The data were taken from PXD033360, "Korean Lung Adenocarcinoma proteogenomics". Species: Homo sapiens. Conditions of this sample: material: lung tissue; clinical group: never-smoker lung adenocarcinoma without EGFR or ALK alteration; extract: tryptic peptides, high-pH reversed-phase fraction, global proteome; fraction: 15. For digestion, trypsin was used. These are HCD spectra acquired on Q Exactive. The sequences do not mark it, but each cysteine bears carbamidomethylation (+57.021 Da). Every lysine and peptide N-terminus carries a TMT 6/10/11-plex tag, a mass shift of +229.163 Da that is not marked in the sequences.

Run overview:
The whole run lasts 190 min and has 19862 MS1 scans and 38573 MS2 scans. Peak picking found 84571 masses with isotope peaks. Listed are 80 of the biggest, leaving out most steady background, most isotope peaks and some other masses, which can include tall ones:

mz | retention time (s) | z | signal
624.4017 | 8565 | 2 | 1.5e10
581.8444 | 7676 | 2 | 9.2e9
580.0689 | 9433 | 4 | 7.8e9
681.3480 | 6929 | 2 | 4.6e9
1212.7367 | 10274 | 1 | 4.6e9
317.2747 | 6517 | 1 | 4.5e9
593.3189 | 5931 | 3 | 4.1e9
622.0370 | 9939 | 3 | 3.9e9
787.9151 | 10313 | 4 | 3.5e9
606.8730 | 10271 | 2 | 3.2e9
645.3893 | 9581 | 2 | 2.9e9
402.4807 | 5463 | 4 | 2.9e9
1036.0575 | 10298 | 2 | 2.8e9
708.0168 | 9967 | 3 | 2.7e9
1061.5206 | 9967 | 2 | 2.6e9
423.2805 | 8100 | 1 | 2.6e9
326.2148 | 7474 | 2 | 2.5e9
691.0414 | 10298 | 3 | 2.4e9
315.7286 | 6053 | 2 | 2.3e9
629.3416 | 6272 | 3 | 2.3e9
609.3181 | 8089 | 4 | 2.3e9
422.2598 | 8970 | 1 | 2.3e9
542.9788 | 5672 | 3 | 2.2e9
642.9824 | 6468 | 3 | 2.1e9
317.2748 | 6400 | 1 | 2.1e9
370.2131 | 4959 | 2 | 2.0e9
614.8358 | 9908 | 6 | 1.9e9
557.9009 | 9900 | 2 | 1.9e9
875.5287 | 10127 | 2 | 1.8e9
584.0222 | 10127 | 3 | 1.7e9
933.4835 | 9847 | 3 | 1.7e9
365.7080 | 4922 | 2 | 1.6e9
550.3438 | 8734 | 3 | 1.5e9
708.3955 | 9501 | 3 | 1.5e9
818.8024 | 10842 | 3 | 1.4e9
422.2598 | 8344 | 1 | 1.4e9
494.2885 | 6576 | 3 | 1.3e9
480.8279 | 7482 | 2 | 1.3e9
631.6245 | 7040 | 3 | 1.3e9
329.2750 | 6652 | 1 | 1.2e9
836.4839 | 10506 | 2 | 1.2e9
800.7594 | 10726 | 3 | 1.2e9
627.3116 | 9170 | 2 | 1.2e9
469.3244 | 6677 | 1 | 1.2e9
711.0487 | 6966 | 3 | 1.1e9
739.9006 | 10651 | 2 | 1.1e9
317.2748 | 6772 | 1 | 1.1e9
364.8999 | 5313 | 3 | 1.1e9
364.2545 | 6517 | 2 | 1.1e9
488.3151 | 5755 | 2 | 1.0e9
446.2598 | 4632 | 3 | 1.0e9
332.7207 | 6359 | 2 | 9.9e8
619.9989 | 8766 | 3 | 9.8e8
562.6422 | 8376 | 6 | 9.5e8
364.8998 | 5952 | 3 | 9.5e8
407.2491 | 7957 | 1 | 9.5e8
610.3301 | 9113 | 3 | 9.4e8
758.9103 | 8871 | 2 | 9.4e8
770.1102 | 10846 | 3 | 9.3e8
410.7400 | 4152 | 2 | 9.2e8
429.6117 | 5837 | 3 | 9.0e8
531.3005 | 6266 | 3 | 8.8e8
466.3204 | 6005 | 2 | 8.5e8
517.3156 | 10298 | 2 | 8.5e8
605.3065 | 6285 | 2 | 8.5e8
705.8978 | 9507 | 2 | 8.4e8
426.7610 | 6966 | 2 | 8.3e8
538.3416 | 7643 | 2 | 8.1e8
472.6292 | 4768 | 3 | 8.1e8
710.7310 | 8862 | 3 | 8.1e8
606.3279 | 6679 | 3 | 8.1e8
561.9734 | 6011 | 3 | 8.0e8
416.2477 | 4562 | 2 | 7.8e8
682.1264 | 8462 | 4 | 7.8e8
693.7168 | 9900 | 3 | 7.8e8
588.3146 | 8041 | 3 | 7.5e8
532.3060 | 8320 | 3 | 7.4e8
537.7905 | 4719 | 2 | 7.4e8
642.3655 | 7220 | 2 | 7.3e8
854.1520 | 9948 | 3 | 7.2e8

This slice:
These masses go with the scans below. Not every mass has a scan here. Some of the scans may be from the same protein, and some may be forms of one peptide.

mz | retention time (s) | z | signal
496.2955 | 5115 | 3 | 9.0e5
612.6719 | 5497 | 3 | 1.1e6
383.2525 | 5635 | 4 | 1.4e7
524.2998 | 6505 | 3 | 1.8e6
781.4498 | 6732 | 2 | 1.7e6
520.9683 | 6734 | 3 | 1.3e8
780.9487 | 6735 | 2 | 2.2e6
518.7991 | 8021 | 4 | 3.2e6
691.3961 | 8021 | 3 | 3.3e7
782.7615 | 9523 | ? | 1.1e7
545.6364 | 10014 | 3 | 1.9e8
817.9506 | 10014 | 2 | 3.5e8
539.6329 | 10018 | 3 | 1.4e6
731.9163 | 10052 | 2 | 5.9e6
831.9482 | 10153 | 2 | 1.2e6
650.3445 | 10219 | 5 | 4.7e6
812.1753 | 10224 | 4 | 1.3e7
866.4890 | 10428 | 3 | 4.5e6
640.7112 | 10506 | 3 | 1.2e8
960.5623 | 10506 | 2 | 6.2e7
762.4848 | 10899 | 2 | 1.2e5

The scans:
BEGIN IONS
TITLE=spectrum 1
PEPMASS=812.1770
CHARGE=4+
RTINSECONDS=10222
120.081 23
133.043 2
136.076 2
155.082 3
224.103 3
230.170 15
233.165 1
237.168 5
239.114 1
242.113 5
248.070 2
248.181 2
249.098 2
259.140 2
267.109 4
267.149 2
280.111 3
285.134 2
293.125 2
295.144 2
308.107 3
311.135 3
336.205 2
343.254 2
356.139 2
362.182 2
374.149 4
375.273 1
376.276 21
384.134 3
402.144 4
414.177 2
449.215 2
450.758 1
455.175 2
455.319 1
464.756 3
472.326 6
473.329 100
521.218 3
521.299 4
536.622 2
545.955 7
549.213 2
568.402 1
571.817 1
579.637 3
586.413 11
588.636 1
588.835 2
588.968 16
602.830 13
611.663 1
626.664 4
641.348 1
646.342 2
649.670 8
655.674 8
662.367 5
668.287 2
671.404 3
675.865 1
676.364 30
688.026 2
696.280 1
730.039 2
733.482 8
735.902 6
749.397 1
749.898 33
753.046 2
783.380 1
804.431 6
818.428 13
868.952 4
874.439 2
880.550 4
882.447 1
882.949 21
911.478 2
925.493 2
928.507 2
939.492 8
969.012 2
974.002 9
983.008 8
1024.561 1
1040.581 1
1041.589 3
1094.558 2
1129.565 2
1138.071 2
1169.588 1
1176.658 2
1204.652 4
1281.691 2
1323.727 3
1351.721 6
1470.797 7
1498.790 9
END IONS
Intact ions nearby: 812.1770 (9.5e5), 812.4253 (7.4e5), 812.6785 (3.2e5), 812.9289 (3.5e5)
Ions assigned: 376.276 y1; 473.329 y2; 237.168 y2(2+); 586.413 y3; 733.482 y4; 880.550 y5; 1040.581 y6; 1281.691 y9; 641.348 y9(2+); 343.254 b1; 671.404 b4; 336.205 b4(2+); 928.507 b6; 464.756 b6(2+); 1041.589 b7; 521.299 b7(2+); 1204.652 b8; 602.830 b8(2+); 1351.721 b9; 676.364 b9(2+); 1498.790 b10; 749.898 b10(2+); 818.428 b11(2+); 545.955 b11(3+); 882.949 b12(2+); 588.968 b12(3+); 939.492 b13(2+); 626.664 b13(3+); 983.008 b14(2+); 655.674 b14(3+); 688.026 b15(3+); 455.319 y2-H2O; 568.402 y3-H2O; 675.865 y10-H2O(2+); 911.478 b6-NH3; 1024.561 b7-NH3; 974.002 b14-H2O(2+); 1094.558 b17-H2O(2+); 1176.658 a8; 1323.727 a9; 1470.797 a10; 155.082 int(PG); 224.103 int(SPG-H2O); 239.114 int(HE-CO); 242.113 int(SPG); 248.070 int(SC); 249.098 int(HE-H2O); 267.109 int(HE); 267.149 int(FF-CO); 280.111 int(CF-CO); 285.134 int(FH); 295.144 int(FF); 308.107 int(CF); 402.144 int(PGSC); 414.177 int(FHE); 455.175 int(CFF); 549.213 int(PGSCF); 696.280 int(PGSCFF); 120.081 imm F; 133.043 imm C(cam); 136.076 imm Y; 230.170 cleaved tag
Top hit: IGRDQELYFFHELSPGSCFFLPK
Confidence: 99%
Not ruled out: n/a
Protein: Threonine--tRNA ligase 1, cytoplasmic (TARS1, P26639)

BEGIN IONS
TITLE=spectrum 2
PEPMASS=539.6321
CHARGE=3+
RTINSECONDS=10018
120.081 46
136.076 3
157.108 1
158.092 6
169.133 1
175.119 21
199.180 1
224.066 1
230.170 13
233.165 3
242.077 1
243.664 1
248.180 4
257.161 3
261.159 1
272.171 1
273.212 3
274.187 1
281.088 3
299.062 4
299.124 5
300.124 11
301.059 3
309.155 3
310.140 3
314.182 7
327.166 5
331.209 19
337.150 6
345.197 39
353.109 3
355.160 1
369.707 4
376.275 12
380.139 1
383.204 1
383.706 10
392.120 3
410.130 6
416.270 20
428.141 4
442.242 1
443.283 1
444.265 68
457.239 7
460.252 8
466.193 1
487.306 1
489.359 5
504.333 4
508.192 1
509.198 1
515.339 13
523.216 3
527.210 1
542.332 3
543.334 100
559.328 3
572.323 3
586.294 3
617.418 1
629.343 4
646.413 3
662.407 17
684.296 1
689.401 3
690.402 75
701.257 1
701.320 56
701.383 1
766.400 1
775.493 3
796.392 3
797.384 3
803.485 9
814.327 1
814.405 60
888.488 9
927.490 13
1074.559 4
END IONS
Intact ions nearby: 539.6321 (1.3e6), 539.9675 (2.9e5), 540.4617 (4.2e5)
Ions assigned: 175.119 y1; 274.187 y2; 331.209 y3; 460.252 y4; 701.320 y7; 814.405 y8; 927.490 y9; 1074.559 y10; 345.197 b1; 444.265 b2; 543.334 b3; 690.402 b4; 803.485 b5; 157.108 y1-H2O; 158.092 y1-NH3; 257.161 y2-NH3; 314.182 y3-NH3; 442.242 y4-H2O; 586.294 y6-H2O; 684.296 y7-NH3; 796.392 y8-H2O; 797.384 y8-NH3; 416.270 a2; 515.339 a3; 662.407 a4; 775.493 a5; 224.066 int(D(-18.01)GS-H2O); 233.165 int(FL-CO); 242.077 int(D(-18.01)GS); 261.159 int(FL); 355.160 int(LD(-18.01)GS); 120.081 imm F; 230.170 cleaved tag
Top hit: DVVFLLD(-18.01)GSEGVR
Confidence: 60%
Not ruled out: DVVFLLDGS(-18.01)EGVR, probability 25%
Protein: Collagen alpha-3(VI) chain (COL6A3, P12111)

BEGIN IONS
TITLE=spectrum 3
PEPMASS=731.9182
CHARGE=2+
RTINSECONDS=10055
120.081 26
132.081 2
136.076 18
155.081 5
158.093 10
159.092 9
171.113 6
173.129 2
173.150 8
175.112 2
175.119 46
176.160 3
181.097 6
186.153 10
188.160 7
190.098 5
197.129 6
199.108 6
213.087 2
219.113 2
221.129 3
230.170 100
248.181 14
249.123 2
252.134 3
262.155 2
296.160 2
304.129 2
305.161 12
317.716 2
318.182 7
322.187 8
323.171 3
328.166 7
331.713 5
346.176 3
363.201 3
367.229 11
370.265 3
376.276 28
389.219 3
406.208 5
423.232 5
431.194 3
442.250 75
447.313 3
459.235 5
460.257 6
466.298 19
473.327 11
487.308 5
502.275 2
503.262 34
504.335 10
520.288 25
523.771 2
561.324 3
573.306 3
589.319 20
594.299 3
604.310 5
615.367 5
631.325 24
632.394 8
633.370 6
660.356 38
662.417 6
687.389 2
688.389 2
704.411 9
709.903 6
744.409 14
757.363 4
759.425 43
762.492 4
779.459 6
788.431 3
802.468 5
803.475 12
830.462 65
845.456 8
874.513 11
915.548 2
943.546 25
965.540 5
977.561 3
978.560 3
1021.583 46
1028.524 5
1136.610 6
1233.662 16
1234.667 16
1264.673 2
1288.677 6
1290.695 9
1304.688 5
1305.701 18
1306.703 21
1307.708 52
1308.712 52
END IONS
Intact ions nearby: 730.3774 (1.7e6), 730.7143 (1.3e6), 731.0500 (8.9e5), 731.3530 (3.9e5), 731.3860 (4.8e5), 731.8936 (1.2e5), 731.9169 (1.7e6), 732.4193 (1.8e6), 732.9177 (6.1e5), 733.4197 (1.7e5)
Ions assigned: 175.119 y1; 322.187 y2; 423.232 y3; 520.288 y4; 633.370 y5; 704.411 y6; 803.475 y7; 874.513 y8; 1021.583 y9; 1136.610 y10; 442.250 b2; 589.319 b3; 660.356 b4; 759.425 b5; 830.462 b6; 943.546 b7; 158.093 y1-NH3; 305.161 y2-NH3; 406.208 y3-NH3; 502.275 y4-H2O; 503.262 y4-NH3; 615.367 y5-H2O; 687.389 y6-NH3; 561.324 a3; 802.468 a6; 915.548 a7; 171.113 int(AV); 181.097 int(PT-H2O); 199.108 int(PT); 219.113 int(FA); 221.129 int(TF-CO); 249.123 int(TF); 318.182 int(FAV); 328.166 int(PTF-H2O); 346.176 int(PTF); 389.219 int(FAVA); 120.081 imm F; 230.170 cleaved tag
Top hit: PDFAVAIPTFR
Confidence: 99%
Not ruled out: n/a
Protein: Collagen alpha-3(VI) chain (COL6A3, P12111)

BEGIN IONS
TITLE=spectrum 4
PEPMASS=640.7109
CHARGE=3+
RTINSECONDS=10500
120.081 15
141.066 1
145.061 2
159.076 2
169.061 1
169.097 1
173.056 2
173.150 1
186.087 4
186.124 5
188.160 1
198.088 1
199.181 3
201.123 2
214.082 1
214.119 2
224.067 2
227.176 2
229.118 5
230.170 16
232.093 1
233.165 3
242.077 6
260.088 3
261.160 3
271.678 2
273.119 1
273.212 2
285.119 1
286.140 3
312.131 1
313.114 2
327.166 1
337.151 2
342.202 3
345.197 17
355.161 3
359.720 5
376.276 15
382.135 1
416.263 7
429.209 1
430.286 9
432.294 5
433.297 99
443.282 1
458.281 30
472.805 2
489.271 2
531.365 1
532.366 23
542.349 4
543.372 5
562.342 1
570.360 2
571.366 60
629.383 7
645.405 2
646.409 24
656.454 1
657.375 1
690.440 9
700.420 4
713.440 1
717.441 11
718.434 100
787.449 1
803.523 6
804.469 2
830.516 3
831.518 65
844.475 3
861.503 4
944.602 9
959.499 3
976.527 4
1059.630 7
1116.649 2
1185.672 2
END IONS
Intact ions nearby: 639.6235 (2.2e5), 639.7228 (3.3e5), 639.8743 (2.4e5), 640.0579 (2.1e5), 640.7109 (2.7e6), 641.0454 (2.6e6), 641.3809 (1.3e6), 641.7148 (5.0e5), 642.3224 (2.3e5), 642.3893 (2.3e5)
Ions assigned: 376.276 y1; 433.297 y2; 532.366 y3; 646.409 y4; 717.441 y5; 861.503 y7; 976.527 y8; 345.197 b1; 458.281 b2; 571.366 b3; 718.434 b4; 831.518 b5; 944.602 b6; 1059.630 b7; 1116.649 b8; 629.383 y4-NH3; 787.449 y6-NH3; 844.475 y7-NH3; 959.499 y8-NH3; 700.420 b4-H2O; 1185.672 b9-H2O; 430.286 a2; 543.372 a3; 690.440 a4; 803.523 a5; 141.066 int(SA-H2O); 145.061 int(GS); 159.076 int(SA); 173.056 int(DG); 186.087 int(AN); 186.124 int(NV-CO); 199.181 int(II-CO); 201.123 int(LD-CO); 214.119 int(NV); 227.176 int(II); 229.118 int(LD); 233.165 int(IF-CO); 242.077 int(DGS-H2O); 260.088 int(DGS); 261.160 int(IF); 273.119 int(SAN); 286.140 int(LDG); 342.202 int(LLD); 489.271 int(FLLD); 120.081 imm F; 230.170 cleaved tag
Top hit: DIIFLLDGSANVGK
Confidence: 99%
Not ruled out: n/a
Protein: Collagen alpha-3(VI) chain (COL6A3, P12111)

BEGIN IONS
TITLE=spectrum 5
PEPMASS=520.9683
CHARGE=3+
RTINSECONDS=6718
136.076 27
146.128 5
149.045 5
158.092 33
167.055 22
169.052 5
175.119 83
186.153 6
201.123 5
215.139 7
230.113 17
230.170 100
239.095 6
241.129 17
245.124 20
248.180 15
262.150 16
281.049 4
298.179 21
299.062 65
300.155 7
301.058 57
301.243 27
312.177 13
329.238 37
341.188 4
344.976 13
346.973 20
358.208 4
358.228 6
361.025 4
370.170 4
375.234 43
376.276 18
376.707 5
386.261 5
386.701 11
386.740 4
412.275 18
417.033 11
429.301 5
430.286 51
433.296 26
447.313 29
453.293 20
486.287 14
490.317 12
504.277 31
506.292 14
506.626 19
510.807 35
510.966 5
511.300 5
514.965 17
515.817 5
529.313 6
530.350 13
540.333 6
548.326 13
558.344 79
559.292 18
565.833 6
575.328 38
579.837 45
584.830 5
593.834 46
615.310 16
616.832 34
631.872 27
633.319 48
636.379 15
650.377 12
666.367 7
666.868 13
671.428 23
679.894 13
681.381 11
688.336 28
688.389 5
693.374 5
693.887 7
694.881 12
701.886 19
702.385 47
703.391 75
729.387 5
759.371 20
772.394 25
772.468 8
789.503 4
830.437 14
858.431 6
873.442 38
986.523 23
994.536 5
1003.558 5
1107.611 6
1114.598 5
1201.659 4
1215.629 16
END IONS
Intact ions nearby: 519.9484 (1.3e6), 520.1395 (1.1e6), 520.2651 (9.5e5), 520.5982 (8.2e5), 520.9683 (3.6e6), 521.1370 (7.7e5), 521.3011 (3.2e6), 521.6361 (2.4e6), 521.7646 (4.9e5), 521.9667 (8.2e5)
Ions assigned: 175.119 y1; 262.150 y2; 375.234 y3; 504.277 y4; 633.319 y5; 1003.558 y8; 616.832 y10(2+); 329.238 b1; 430.286 b2; 558.344 b3; 671.428 b4; 772.468 b5; 529.313 b7(2+); 593.834 b8(2+); 650.377 b9(2+); 693.887 b10(2+); 158.092 y1-NH3; 245.124 y2-NH3; 358.208 y3-NH3; 615.310 y5-H2O; 772.394 y6-NH3; 386.701 y6-NH3(2+); 873.442 y7-NH3; 986.523 y8-NH3; 1215.629 y10-NH3; 412.275 b2-H2O; 540.333 b3-H2O; 584.830 b8-H2O(2+); 301.243 a1; 530.350 a3; 514.965 precursor-H2O(3+); 201.123 int(LS); 215.139 int(LT); 230.113 int(TQ); 230.170 cleaved tag
Top hit: VTQLTREELSR
Confidence: 99%
Not ruled out: n/a
Protein: Collagen alpha-3(VI) chain (COL6A3, P12111)

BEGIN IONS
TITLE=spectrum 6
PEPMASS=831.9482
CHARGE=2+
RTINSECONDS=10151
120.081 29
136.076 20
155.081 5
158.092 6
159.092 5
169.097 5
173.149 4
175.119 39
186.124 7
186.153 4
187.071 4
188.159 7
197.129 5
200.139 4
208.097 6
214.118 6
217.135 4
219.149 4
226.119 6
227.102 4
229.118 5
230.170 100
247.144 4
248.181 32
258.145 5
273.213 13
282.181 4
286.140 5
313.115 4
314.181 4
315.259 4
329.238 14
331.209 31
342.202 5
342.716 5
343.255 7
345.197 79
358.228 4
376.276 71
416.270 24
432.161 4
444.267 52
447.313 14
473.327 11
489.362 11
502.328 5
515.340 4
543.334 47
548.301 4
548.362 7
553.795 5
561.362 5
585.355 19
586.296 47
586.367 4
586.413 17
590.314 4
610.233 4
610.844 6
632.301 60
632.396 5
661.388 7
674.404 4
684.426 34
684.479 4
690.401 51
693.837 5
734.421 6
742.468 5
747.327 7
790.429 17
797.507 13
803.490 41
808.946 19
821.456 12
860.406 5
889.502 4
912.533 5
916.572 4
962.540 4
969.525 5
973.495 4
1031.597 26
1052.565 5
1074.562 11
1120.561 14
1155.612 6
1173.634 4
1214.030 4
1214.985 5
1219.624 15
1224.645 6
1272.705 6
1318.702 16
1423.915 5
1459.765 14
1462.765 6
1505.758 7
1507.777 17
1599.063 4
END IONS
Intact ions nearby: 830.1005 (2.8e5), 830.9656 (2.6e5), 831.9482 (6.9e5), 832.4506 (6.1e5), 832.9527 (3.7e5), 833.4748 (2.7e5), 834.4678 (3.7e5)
Ions assigned: 175.119 y1; 331.209 y3; 632.301 y6; 747.327 y7; 860.406 y8; 973.495 y9; 1120.561 y10; 1219.624 y11; 1318.702 y12; 345.197 b1; 444.267 b2; 543.334 b3; 690.401 b4; 803.490 b5; 916.572 b6; 1031.597 b7; 158.092 y1-NH3; 314.181 y3-NH3; 416.270 a2; 515.340 a3; 187.071 int(EG); 219.149 int(VF-CO); 229.118 int(LD); 247.144 int(VF); 286.140 int(LDG); 342.202 int(LLD); 120.081 imm F; 230.170 cleaved tag
Top hit: DVVFLLDGS(+27.99)EGVR
Confidence: 85%
Not ruled out: n/a
Protein: Collagen alpha-3(VI) chain (COL6A3, P12111)

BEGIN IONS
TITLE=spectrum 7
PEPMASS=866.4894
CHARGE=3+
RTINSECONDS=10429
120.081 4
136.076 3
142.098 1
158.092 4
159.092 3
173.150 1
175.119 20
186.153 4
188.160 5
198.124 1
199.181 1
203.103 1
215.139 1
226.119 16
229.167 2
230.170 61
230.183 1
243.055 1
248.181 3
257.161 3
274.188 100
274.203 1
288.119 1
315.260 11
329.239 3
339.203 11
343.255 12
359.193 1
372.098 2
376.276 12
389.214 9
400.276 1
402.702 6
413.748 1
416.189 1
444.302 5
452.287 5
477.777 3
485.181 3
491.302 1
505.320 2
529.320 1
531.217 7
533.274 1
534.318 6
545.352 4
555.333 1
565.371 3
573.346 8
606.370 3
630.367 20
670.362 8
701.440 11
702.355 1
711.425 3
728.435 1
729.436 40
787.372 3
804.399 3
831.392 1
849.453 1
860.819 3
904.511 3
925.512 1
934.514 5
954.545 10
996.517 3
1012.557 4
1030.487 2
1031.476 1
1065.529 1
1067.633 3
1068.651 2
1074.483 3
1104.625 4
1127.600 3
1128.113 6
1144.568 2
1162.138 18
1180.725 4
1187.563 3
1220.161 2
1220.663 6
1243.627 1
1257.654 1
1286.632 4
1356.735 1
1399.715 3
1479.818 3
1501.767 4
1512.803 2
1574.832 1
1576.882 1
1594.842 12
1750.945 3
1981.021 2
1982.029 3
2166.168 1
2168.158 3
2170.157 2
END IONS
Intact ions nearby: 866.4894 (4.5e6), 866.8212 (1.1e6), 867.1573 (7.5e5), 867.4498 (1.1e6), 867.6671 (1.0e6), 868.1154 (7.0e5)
Ions assigned: 175.119 y1; 274.188 y2; 389.214 y3; 804.399 y7; 402.702 y7(2+); 934.514 y17(2+); 1012.557 y19(2+); 1127.600 y21(2+); 343.255 b1; 444.302 b2; 573.346 b3; 630.367 b4; 729.436 b5; 954.545 b7; 1067.633 b8; 1180.725 b9; 1104.625 b19(2+); 1162.138 b20(2+); 158.092 y1-NH3; 257.161 y2-NH3; 787.372 y7-NH3; 1074.483 y10-NH3; 1187.563 y11-NH3; 1286.632 y12-NH3; 1399.715 y13-NH3; 1512.803 y14-NH3; 925.512 y17-H2O(2+); 555.333 b3-H2O; 711.425 b5-H2O; 315.260 a1; 545.352 a3; 701.440 a5; 198.124 int(PQ-CO); 215.139 int(LT); 226.119 int(PQ); 288.119 int(TEG); 339.203 int(PQL); 416.189 int(DRSG); 452.287 int(PQLL); 565.371 int(PQLLI); 230.170 cleaved tag
Top hit: ITEGVPQLLIVLTADRSGDDVR as its M+1 isotope
Confidence: 99%
Not ruled out: n/a
Protein: Collagen alpha-3(VI) chain (COL6A3, P12111)

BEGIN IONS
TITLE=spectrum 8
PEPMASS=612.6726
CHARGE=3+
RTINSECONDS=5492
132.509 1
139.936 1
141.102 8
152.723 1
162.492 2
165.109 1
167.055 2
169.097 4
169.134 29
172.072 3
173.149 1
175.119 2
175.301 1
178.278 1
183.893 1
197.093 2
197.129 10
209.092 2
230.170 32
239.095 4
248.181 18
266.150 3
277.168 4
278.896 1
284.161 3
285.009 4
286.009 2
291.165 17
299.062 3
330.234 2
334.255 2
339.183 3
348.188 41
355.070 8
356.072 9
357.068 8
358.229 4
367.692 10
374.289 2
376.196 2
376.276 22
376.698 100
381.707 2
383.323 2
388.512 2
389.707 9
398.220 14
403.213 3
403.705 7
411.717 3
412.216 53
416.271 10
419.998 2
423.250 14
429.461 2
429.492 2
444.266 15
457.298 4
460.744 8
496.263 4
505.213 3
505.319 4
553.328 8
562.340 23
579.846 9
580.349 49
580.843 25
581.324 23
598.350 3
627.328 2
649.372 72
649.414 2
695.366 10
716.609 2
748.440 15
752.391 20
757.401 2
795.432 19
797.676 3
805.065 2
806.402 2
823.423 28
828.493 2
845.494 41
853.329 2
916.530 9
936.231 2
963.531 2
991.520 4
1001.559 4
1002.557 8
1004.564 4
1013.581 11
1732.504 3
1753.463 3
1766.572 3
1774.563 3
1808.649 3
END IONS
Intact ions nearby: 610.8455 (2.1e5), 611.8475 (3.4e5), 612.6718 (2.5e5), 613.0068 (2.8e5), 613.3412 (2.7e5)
Ions assigned: 376.276 y1; 505.319 y2; 562.340 y3; 649.372 y4; 748.440 y5; 845.494 y6; 423.250 y6(2+); 916.530 y7; 1013.581 y8; 444.266 b2; 581.324 b3; 291.165 b3(2+); 695.366 b4; 348.188 b4(2+); 752.391 b5; 376.698 b5(2+); 823.423 b6; 412.216 b6(2+); 460.744 b7(2+); 991.520 b8; 496.263 b8(2+); 339.183 b4-H2O(2+); 367.692 b5-H2O(2+); 806.402 b6-NH3; 403.213 b6-H2O(2+); 403.705 b6-NH3(2+); 416.271 a2; 553.328 a3; 795.432 a6; 141.102 int(AP-CO); 169.097 int(AP); 169.134 int(PV-CO); 172.072 int(NG); 197.129 int(PV); 266.150 int(PAP); 284.161 int(PVS); 230.170 cleaved tag
Top hit: S(+27.99)VHNGAPAPVSGEK
Confidence: 85%
Not ruled out: n/a
Protein: Collagen alpha-3(VI) chain (COL6A3, P12111)

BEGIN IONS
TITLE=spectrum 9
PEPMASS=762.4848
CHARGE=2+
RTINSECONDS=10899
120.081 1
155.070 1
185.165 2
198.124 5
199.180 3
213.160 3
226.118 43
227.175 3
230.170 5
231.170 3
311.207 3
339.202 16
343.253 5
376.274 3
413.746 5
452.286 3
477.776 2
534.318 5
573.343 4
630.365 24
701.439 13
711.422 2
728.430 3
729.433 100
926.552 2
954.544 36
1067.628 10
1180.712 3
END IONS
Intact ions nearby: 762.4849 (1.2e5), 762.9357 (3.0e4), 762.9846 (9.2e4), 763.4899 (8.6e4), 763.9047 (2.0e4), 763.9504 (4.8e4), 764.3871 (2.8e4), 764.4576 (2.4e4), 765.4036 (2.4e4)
Ions assigned: 231.170 y2; 343.253 b1; 573.343 b3; 630.365 b4; 729.433 b5; 954.544 b7; 1067.628 b8; 1180.712 b9; 213.160 y2-H2O; 711.422 b5-H2O; 701.439 a5; 926.552 a7; 198.124 int(PQ-CO); 199.180 int(LL-CO); 226.118 int(PQ); 227.175 int(LL); 339.202 int(PQL); 452.286 int(PQLL); 230.170 cleaved tag
Top hit: ITEGVPQLLIVL
Confidence: 99%
Not ruled out: n/a
Protein: Collagen alpha-3(VI) chain (COL6A3, P12111)

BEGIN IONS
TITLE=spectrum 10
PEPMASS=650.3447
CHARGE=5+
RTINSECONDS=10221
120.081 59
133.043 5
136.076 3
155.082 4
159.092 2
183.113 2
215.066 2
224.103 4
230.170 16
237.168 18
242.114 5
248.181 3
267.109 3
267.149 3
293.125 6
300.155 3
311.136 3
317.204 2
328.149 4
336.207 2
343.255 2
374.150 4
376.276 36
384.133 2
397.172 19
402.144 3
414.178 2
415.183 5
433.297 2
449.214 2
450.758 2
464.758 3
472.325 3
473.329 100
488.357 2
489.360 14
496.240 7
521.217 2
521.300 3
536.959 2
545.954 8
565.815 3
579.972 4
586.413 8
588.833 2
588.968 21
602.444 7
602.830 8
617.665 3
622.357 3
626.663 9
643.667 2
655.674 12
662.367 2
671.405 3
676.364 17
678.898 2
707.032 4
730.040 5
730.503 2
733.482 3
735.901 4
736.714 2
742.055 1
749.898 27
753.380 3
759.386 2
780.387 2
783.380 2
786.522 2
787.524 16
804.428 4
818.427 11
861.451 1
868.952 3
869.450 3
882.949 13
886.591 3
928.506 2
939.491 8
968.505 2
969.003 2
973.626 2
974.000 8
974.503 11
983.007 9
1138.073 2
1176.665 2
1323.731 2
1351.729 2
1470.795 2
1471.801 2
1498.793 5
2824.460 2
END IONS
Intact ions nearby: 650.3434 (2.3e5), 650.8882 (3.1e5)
Ions assigned: 376.276 y1; 473.329 y2; 237.168 y2(2+); 586.413 y3; 733.482 y4; 343.255 b1; 671.405 b4; 336.207 b4(2+); 928.506 b6; 464.758 b6(2+); 521.300 b7(2+); 602.830 b8(2+); 1351.729 b9; 676.364 b9(2+); 1498.793 b10; 749.898 b10(2+); 818.427 b11(2+); 545.954 b11(3+); 882.949 b12(2+); 588.968 b12(3+); 939.491 b13(2+); 626.663 b13(3+); 983.007 b14(2+); 655.674 b14(3+); 707.032 b16(3+); 974.000 b14-H2O(2+); 974.503 b14-NH3(2+); 1323.731 a9; 1470.795 a10; 155.082 int(PG); 224.103 int(SPG-H2O); 242.114 int(SPG); 267.109 int(HE); 402.144 int(PGSC); 414.178 int(FHE); 120.081 imm F; 133.043 imm C(cam); 136.076 imm Y; 230.170 cleaved tag; 1471.801 a10 isotope
Top hit: IGRDQELYFFHELSPGSCFFLPK as its M+2 isotope
Confidence: 99%
Not ruled out: n/a
Protein: Threonine--tRNA ligase 1, cytoplasmic (TARS1, P26639)

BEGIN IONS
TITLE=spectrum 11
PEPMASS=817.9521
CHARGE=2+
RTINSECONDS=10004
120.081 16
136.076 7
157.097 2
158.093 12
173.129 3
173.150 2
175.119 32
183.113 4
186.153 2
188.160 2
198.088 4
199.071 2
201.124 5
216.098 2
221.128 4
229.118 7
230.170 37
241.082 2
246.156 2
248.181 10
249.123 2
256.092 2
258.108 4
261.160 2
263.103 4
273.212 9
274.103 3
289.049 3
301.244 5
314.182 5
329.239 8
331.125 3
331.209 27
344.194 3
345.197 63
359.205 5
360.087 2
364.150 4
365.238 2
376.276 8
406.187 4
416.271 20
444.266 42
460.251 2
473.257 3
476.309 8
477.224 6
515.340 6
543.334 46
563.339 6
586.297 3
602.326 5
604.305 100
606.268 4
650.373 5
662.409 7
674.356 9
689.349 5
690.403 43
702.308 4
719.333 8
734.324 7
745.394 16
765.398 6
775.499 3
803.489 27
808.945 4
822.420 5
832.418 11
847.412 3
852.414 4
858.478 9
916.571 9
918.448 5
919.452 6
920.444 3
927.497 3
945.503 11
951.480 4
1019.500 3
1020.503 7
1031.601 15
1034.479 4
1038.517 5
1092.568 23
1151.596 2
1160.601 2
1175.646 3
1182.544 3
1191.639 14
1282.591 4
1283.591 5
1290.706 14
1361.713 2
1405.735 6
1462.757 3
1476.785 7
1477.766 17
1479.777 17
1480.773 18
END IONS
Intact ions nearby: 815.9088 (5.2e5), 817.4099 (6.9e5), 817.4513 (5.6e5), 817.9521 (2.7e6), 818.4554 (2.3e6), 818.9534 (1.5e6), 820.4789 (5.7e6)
Against scan 6, this peptide measures about 27.99 Da lighter. The peaks in common include scan 6's b2, b3, b4, b5, b6, b7, y1 and y3. Shifted by that mass: that scan's y6 to 604.305, y7 to 719.333, y8 to 832.418, y9 to 945.503, y10 to 1092.568.
Ions assigned: 175.119 y1; 331.209 y3; 460.251 y4; 604.305 y6; 719.333 y7; 832.418 y8; 945.503 y9; 473.257 y9(2+); 1092.568 y10; 1191.639 y11; 1290.706 y12; 345.197 b1; 444.266 b2; 543.334 b3; 690.403 b4; 803.489 b5; 916.571 b6; 1031.601 b7; 1175.646 b9; 1361.713 b11; 158.093 y1-NH3; 314.182 y3-NH3; 586.297 y6-H2O; 702.308 y7-NH3; 927.497 y9-H2O; 416.271 a2; 515.340 a3; 662.409 a4; 808.945 precursor-H2O(2+); 157.097 int(GV); 201.124 int(LD-CO); 229.118 int(LD); 256.092 int(GSE-H2O); 261.160 int(FL); 274.103 int(GSE); 331.125 int(GSEG); 120.081 imm F; 230.170 cleaved tag
Top hit: DVVFLLDGSEGVR
Confidence: 99%
Not ruled out: n/a
Protein: Collagen alpha-3(VI) chain (COL6A3, P12111)

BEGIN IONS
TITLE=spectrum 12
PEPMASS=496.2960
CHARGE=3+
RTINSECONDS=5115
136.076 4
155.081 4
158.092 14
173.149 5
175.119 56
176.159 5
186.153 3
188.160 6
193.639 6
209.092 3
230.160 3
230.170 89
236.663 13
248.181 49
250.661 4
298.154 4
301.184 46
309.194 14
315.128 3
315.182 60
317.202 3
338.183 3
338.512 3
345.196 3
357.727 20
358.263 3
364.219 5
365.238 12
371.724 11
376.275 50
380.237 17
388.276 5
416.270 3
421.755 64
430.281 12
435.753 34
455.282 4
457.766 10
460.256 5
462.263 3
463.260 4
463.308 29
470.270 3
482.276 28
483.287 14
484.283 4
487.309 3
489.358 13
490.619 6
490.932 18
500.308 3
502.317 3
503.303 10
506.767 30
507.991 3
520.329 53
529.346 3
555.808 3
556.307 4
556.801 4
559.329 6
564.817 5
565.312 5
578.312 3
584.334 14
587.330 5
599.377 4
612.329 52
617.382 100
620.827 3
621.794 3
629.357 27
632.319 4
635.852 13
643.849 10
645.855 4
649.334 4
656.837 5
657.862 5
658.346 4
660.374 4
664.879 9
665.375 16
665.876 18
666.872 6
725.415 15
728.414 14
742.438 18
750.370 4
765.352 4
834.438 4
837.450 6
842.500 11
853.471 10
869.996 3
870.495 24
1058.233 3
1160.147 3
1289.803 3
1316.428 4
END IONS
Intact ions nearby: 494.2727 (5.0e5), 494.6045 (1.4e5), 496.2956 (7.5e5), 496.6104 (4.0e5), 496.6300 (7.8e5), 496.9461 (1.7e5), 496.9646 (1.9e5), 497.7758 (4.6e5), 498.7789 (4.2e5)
Ions assigned: 376.275 y1; 463.308 y2; 520.329 y3; 617.382 y4; 309.194 y4(2+); 193.639 b1(2+); 250.661 b2(2+); 629.357 b3; 315.182 b3(2+); 742.438 b4; 371.724 b4(2+); 870.495 b5; 435.753 b5(2+); 484.283 b6(2+); 556.307 b8(2+); 358.263 y1-H2O; 502.317 y3-H2O; 503.303 y3-NH3; 599.377 y4-H2O; 728.414 y5-NH3; 364.219 y5-H2O(2+); 483.287 b2-NH3; 612.329 b3-NH3; 725.415 b4-NH3; 853.471 b5-NH3; 842.500 a5; 490.619 precursor-NH3(3+); 155.081 int(PG); 230.170 cleaved tag
Top hit: RNELQPGSK
Confidence: 99%
Not ruled out: n/a
Protein: Gamma-secretase-activating protein (GSAP, A4D1B5)

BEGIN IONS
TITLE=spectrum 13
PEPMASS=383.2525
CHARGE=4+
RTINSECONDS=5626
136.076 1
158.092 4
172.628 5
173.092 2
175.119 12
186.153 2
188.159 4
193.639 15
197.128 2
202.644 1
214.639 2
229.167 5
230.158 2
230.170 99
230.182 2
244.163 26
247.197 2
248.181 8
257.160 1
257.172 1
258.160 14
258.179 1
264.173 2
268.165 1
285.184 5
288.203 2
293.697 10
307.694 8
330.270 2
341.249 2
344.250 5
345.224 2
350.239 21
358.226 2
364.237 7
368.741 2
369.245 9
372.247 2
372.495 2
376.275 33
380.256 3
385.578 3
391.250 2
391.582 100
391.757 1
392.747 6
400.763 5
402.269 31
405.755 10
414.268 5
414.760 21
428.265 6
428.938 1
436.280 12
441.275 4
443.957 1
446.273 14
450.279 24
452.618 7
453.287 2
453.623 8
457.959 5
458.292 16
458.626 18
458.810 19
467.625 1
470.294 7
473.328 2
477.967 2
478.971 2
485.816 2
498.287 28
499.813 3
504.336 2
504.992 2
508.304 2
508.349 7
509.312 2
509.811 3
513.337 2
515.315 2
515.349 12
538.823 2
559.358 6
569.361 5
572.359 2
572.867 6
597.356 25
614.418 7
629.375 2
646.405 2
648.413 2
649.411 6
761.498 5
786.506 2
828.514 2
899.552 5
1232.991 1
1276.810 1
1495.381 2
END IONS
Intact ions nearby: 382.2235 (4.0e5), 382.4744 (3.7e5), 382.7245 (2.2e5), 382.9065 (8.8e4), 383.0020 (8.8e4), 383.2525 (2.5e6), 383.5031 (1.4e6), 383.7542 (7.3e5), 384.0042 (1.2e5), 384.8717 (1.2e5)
Ions assigned: 376.275 y1; 402.269 y5(2+); 458.810 y6(2+); 508.349 y7(2+); 572.867 y8(2+); 193.639 b1(2+); 515.315 b2; 258.160 b2(2+); 307.694 b3(2+); 364.237 b4(2+); 828.514 b5; 414.760 b5(2+); 899.552 b6; 450.279 b6(2+); 499.813 b7(2+); 385.578 b8(3+); 515.349 y2-NH3; 258.179 y2-NH3(2+); 614.418 y3-NH3; 786.506 y5-NH3; 498.287 b2-NH3; 597.356 b3-NH3; 405.755 b5-H2O(2+); 441.275 b6-H2O(2+); 230.170 cleaved tag
Top hit: REVITAVRK
Confidence: 99%
Not ruled out: n/a
Protein: Collagen alpha-3(VI) chain (COL6A3, P12111)

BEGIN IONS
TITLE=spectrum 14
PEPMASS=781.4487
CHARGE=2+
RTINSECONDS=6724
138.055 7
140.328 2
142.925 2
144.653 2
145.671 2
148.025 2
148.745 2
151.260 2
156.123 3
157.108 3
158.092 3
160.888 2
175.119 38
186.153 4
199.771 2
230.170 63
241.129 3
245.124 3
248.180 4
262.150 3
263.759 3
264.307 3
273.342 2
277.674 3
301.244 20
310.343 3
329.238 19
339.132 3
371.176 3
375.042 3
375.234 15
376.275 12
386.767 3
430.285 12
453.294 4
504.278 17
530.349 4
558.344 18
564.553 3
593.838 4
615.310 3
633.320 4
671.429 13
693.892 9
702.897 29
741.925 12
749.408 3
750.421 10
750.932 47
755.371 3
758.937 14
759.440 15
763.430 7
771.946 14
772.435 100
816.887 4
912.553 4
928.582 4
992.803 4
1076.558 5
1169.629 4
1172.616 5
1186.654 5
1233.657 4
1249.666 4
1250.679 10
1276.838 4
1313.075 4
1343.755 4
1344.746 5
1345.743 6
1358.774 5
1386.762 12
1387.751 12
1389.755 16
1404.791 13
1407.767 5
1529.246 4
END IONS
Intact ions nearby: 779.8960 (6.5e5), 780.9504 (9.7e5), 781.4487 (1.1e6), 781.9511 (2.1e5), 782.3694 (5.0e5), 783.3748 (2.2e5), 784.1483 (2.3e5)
Ions assigned: 175.119 y1; 262.150 y2; 375.234 y3; 504.278 y4; 633.320 y5; 329.238 b1; 430.285 b2; 558.344 b3; 671.429 b4; 928.582 b6; 1186.654 b8; 593.838 b8(2+); 693.892 b10(2+); 157.108 y1-H2O; 158.092 y1-NH3; 245.124 y2-NH3; 615.310 y5-H2O; 1169.629 b8-NH3; 301.244 a1; 530.349 a3; 771.946 precursor-H2O(2+); 772.435 precursor-NH3(2+); 230.170 cleaved tag
Top hit: VTQLTREELSR as its M+1 isotope
Confidence: 99%
Not ruled out: n/a
Protein: Collagen alpha-3(VI) chain (COL6A3, P12111)

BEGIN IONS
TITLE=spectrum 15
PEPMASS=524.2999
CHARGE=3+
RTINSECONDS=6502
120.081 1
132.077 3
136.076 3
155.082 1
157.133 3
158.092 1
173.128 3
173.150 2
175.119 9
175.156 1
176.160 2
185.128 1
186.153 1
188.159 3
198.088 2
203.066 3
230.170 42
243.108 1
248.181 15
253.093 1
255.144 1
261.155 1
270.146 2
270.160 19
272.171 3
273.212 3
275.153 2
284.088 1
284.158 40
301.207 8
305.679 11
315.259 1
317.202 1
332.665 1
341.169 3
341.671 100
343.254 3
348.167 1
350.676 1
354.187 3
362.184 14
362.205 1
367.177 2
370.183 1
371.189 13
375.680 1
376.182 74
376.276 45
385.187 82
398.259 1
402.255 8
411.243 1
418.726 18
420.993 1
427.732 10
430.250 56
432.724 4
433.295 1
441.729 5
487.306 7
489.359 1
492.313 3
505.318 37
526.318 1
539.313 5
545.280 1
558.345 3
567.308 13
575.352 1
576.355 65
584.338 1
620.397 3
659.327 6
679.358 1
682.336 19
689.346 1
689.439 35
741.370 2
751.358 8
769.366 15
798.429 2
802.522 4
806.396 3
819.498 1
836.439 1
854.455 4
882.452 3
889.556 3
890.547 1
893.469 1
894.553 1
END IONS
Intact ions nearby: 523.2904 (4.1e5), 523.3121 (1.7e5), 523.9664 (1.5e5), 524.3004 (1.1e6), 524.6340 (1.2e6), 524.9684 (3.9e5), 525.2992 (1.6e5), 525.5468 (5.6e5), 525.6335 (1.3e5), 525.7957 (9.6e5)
Ions assigned: 376.276 y1; 505.318 y2; 576.355 y3; 689.439 y4; 802.522 y5; 889.556 y6; 301.207 b1; 430.250 b2; 567.308 b3; 284.158 b3(2+); 682.336 b4; 341.671 b4(2+); 769.366 b5; 385.187 b5(2+); 882.452 b6; 441.729 b6(2+); 487.306 y2-H2O; 558.345 y3-H2O; 275.153 b3-H2O(2+); 332.665 b4-H2O(2+); 751.358 b5-H2O; 376.182 b5-H2O(2+); 432.724 b6-H2O(2+); 273.212 a1; 402.255 a2; 539.313 a3; 741.370 a5; 854.455 a6; 157.133 int(LA-CO); 185.128 int(LA); 203.066 int(DS); 253.093 int(HD); 230.170 cleaved tag
Top hit: AEHDSILAEK
Confidence: 99%
Not ruled out: n/a
Protein: Threonine--tRNA ligase 1, cytoplasmic (TARS1, P26639)

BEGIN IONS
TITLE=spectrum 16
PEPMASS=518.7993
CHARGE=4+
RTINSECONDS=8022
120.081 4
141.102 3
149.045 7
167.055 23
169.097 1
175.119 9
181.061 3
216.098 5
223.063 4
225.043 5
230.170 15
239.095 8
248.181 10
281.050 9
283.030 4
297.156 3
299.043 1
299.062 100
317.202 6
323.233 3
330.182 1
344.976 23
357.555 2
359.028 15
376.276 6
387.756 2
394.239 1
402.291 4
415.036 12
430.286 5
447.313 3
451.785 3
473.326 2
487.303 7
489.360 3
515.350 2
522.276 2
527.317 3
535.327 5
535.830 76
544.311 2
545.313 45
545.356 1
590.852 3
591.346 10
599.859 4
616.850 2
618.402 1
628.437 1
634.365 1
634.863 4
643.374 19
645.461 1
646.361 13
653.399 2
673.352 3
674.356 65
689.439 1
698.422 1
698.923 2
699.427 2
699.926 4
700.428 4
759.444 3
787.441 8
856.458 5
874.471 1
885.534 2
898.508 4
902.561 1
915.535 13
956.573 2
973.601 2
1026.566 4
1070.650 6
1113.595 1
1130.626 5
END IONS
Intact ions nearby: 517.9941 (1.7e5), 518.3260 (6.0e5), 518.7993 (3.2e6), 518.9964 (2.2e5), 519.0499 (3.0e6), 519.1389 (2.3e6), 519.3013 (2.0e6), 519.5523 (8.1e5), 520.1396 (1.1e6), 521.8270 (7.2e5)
Ions assigned: 175.119 y1; 645.461 y3; 323.233 y3(2+); 387.756 y4(2+); 902.561 y5; 451.785 y5(2+); 973.601 y6; 487.303 y6(2+); 1070.650 y7; 535.830 y7(2+); 357.555 y7(3+); 599.859 y8(2+); 643.374 y9(2+); 317.202 b1; 430.286 b2; 545.313 b3; 674.356 b4; 787.441 b5; 874.471 b6; 515.350 y2-NH3; 628.437 y3-NH3; 885.534 y5-NH3; 956.573 y6-NH3; 527.317 y7-NH3(2+); 590.852 y8-H2O(2+); 591.346 y8-NH3(2+); 634.365 y9-H2O(2+); 634.863 y9-NH3(2+); 856.458 b6-H2O; 402.291 a2; 646.361 a4; 759.444 a5; 141.102 int(PA-CO); 169.097 int(PA); 216.098 int(SQ); 297.156 int(QPA); 230.170 cleaved tag
Top hit: SLDEISQPAQELKR
Confidence: 99%
Not ruled out: n/a
Protein: Collagen alpha-3(VI) chain (COL6A3, P12111)

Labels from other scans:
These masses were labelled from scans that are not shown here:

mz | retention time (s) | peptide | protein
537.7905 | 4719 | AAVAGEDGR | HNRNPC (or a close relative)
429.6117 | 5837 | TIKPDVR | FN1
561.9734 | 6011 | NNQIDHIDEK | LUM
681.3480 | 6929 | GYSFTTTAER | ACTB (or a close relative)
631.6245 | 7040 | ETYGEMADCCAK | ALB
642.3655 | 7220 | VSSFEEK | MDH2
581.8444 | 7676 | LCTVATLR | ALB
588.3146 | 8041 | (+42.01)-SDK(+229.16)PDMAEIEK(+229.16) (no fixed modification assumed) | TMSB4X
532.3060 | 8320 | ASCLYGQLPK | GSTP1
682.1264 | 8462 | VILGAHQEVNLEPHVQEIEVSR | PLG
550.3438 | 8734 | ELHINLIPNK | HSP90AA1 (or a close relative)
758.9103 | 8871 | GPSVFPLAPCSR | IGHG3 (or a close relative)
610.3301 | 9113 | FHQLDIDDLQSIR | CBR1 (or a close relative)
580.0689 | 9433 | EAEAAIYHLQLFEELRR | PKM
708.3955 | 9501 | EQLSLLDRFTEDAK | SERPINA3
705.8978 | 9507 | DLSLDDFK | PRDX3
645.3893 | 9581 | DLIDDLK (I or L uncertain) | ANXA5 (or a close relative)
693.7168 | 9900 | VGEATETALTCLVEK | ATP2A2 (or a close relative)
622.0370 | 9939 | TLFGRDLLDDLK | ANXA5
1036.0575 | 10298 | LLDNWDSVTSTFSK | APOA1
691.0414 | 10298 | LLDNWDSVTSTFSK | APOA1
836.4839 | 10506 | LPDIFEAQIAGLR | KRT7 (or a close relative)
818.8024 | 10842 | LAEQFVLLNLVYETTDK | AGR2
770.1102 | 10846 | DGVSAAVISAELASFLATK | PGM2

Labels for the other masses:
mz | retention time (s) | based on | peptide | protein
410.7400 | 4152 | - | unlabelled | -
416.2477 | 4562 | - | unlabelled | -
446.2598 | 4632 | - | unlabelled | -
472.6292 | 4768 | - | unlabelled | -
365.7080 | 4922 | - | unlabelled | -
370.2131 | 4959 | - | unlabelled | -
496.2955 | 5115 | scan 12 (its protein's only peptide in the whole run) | RNELQPGSK | GSAP (rests on one peptide)
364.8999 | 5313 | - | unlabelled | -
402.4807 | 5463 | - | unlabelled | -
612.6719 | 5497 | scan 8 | S(+27.99)VHNGAPAPVSGEK | COL6A3
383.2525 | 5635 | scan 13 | REVITAVRK | COL6A3
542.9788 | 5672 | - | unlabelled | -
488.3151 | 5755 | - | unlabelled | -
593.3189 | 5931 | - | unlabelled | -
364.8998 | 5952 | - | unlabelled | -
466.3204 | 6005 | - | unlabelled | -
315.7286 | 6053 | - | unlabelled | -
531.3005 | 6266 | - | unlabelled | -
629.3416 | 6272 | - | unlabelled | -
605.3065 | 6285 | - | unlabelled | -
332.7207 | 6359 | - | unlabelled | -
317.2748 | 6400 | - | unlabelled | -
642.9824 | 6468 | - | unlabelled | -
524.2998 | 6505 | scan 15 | AEHDSILAEK | TARS1
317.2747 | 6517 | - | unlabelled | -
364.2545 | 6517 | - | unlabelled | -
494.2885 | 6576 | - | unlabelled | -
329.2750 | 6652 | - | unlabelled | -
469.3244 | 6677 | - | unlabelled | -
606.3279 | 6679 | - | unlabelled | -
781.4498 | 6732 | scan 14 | VTQLTREELSR as its M+1 isotope | COL6A3
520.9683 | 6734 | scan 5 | VTQLTREELSR | COL6A3
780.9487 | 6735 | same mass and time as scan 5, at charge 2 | VTQLTREELSR | COL6A3
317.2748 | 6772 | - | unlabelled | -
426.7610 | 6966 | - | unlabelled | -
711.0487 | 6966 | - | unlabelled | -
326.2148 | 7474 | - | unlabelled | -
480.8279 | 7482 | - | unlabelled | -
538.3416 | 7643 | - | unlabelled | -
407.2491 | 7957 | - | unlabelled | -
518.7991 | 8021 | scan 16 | SLDEISQPAQELKR | COL6A3
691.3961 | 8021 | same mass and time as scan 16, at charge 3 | SLDEISQPAQELKR | COL6A3
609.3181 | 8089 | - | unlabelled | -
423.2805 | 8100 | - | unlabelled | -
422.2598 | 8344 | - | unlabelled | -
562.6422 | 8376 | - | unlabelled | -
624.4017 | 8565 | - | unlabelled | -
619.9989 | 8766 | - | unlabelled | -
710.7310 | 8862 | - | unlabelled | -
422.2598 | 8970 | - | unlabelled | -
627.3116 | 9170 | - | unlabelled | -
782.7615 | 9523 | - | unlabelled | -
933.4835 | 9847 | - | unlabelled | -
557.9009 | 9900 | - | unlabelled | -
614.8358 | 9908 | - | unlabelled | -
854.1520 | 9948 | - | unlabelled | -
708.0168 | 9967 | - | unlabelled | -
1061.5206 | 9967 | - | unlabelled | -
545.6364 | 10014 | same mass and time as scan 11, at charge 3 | DVVFLLDGSEGVR | COL6A3
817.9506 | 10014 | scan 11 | DVVFLLDGSEGVR | COL6A3
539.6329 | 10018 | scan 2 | DVVFLLD(-18.01)GSEGVR (site uncertain) | COL6A3
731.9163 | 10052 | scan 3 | PDFAVAIPTFR | COL6A3
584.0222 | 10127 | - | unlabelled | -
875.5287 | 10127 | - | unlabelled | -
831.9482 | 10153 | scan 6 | DVVFLLDGS(+27.99)EGVR | COL6A3
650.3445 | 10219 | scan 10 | IGRDQELYFFHELSPGSCFFLPK as its M+2 isotope | TARS1
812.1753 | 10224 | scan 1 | IGRDQELYFFHELSPGSCFFLPK | TARS1
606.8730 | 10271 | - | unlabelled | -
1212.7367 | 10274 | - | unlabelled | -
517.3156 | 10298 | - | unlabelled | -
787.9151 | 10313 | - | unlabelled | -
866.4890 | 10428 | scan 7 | ITEGVPQLLIVLTADRSGDDVR as its M+1 isotope | COL6A3
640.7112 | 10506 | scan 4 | DIIFLLDGSANVGK | COL6A3
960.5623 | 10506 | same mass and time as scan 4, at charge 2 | DIIFLLDGSANVGK | COL6A3
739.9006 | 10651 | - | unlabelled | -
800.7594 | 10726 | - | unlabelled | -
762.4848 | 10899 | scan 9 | ITEGVPQLLIVL | COL6A3

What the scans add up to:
- Scans 1, 10 and 15: 2 peptides of Threonine--tRNA ligase 1, cytoplasmic (TARS1, P26639). These scans cover residues 66-75 and 326-348 of its 723 residues.
- Scans 2, 3, 4, 5, 6, 7, 8, 9, 11, 13, 14 and 16: 9 peptides of Collagen alpha-3(VI) chain (COL6A3, P12111). These scans cover residues 506-514, 561-574, 639-652, 1015-1041, 1128-1149, 1182-1192 and 1205-1215 of its 3177 residues.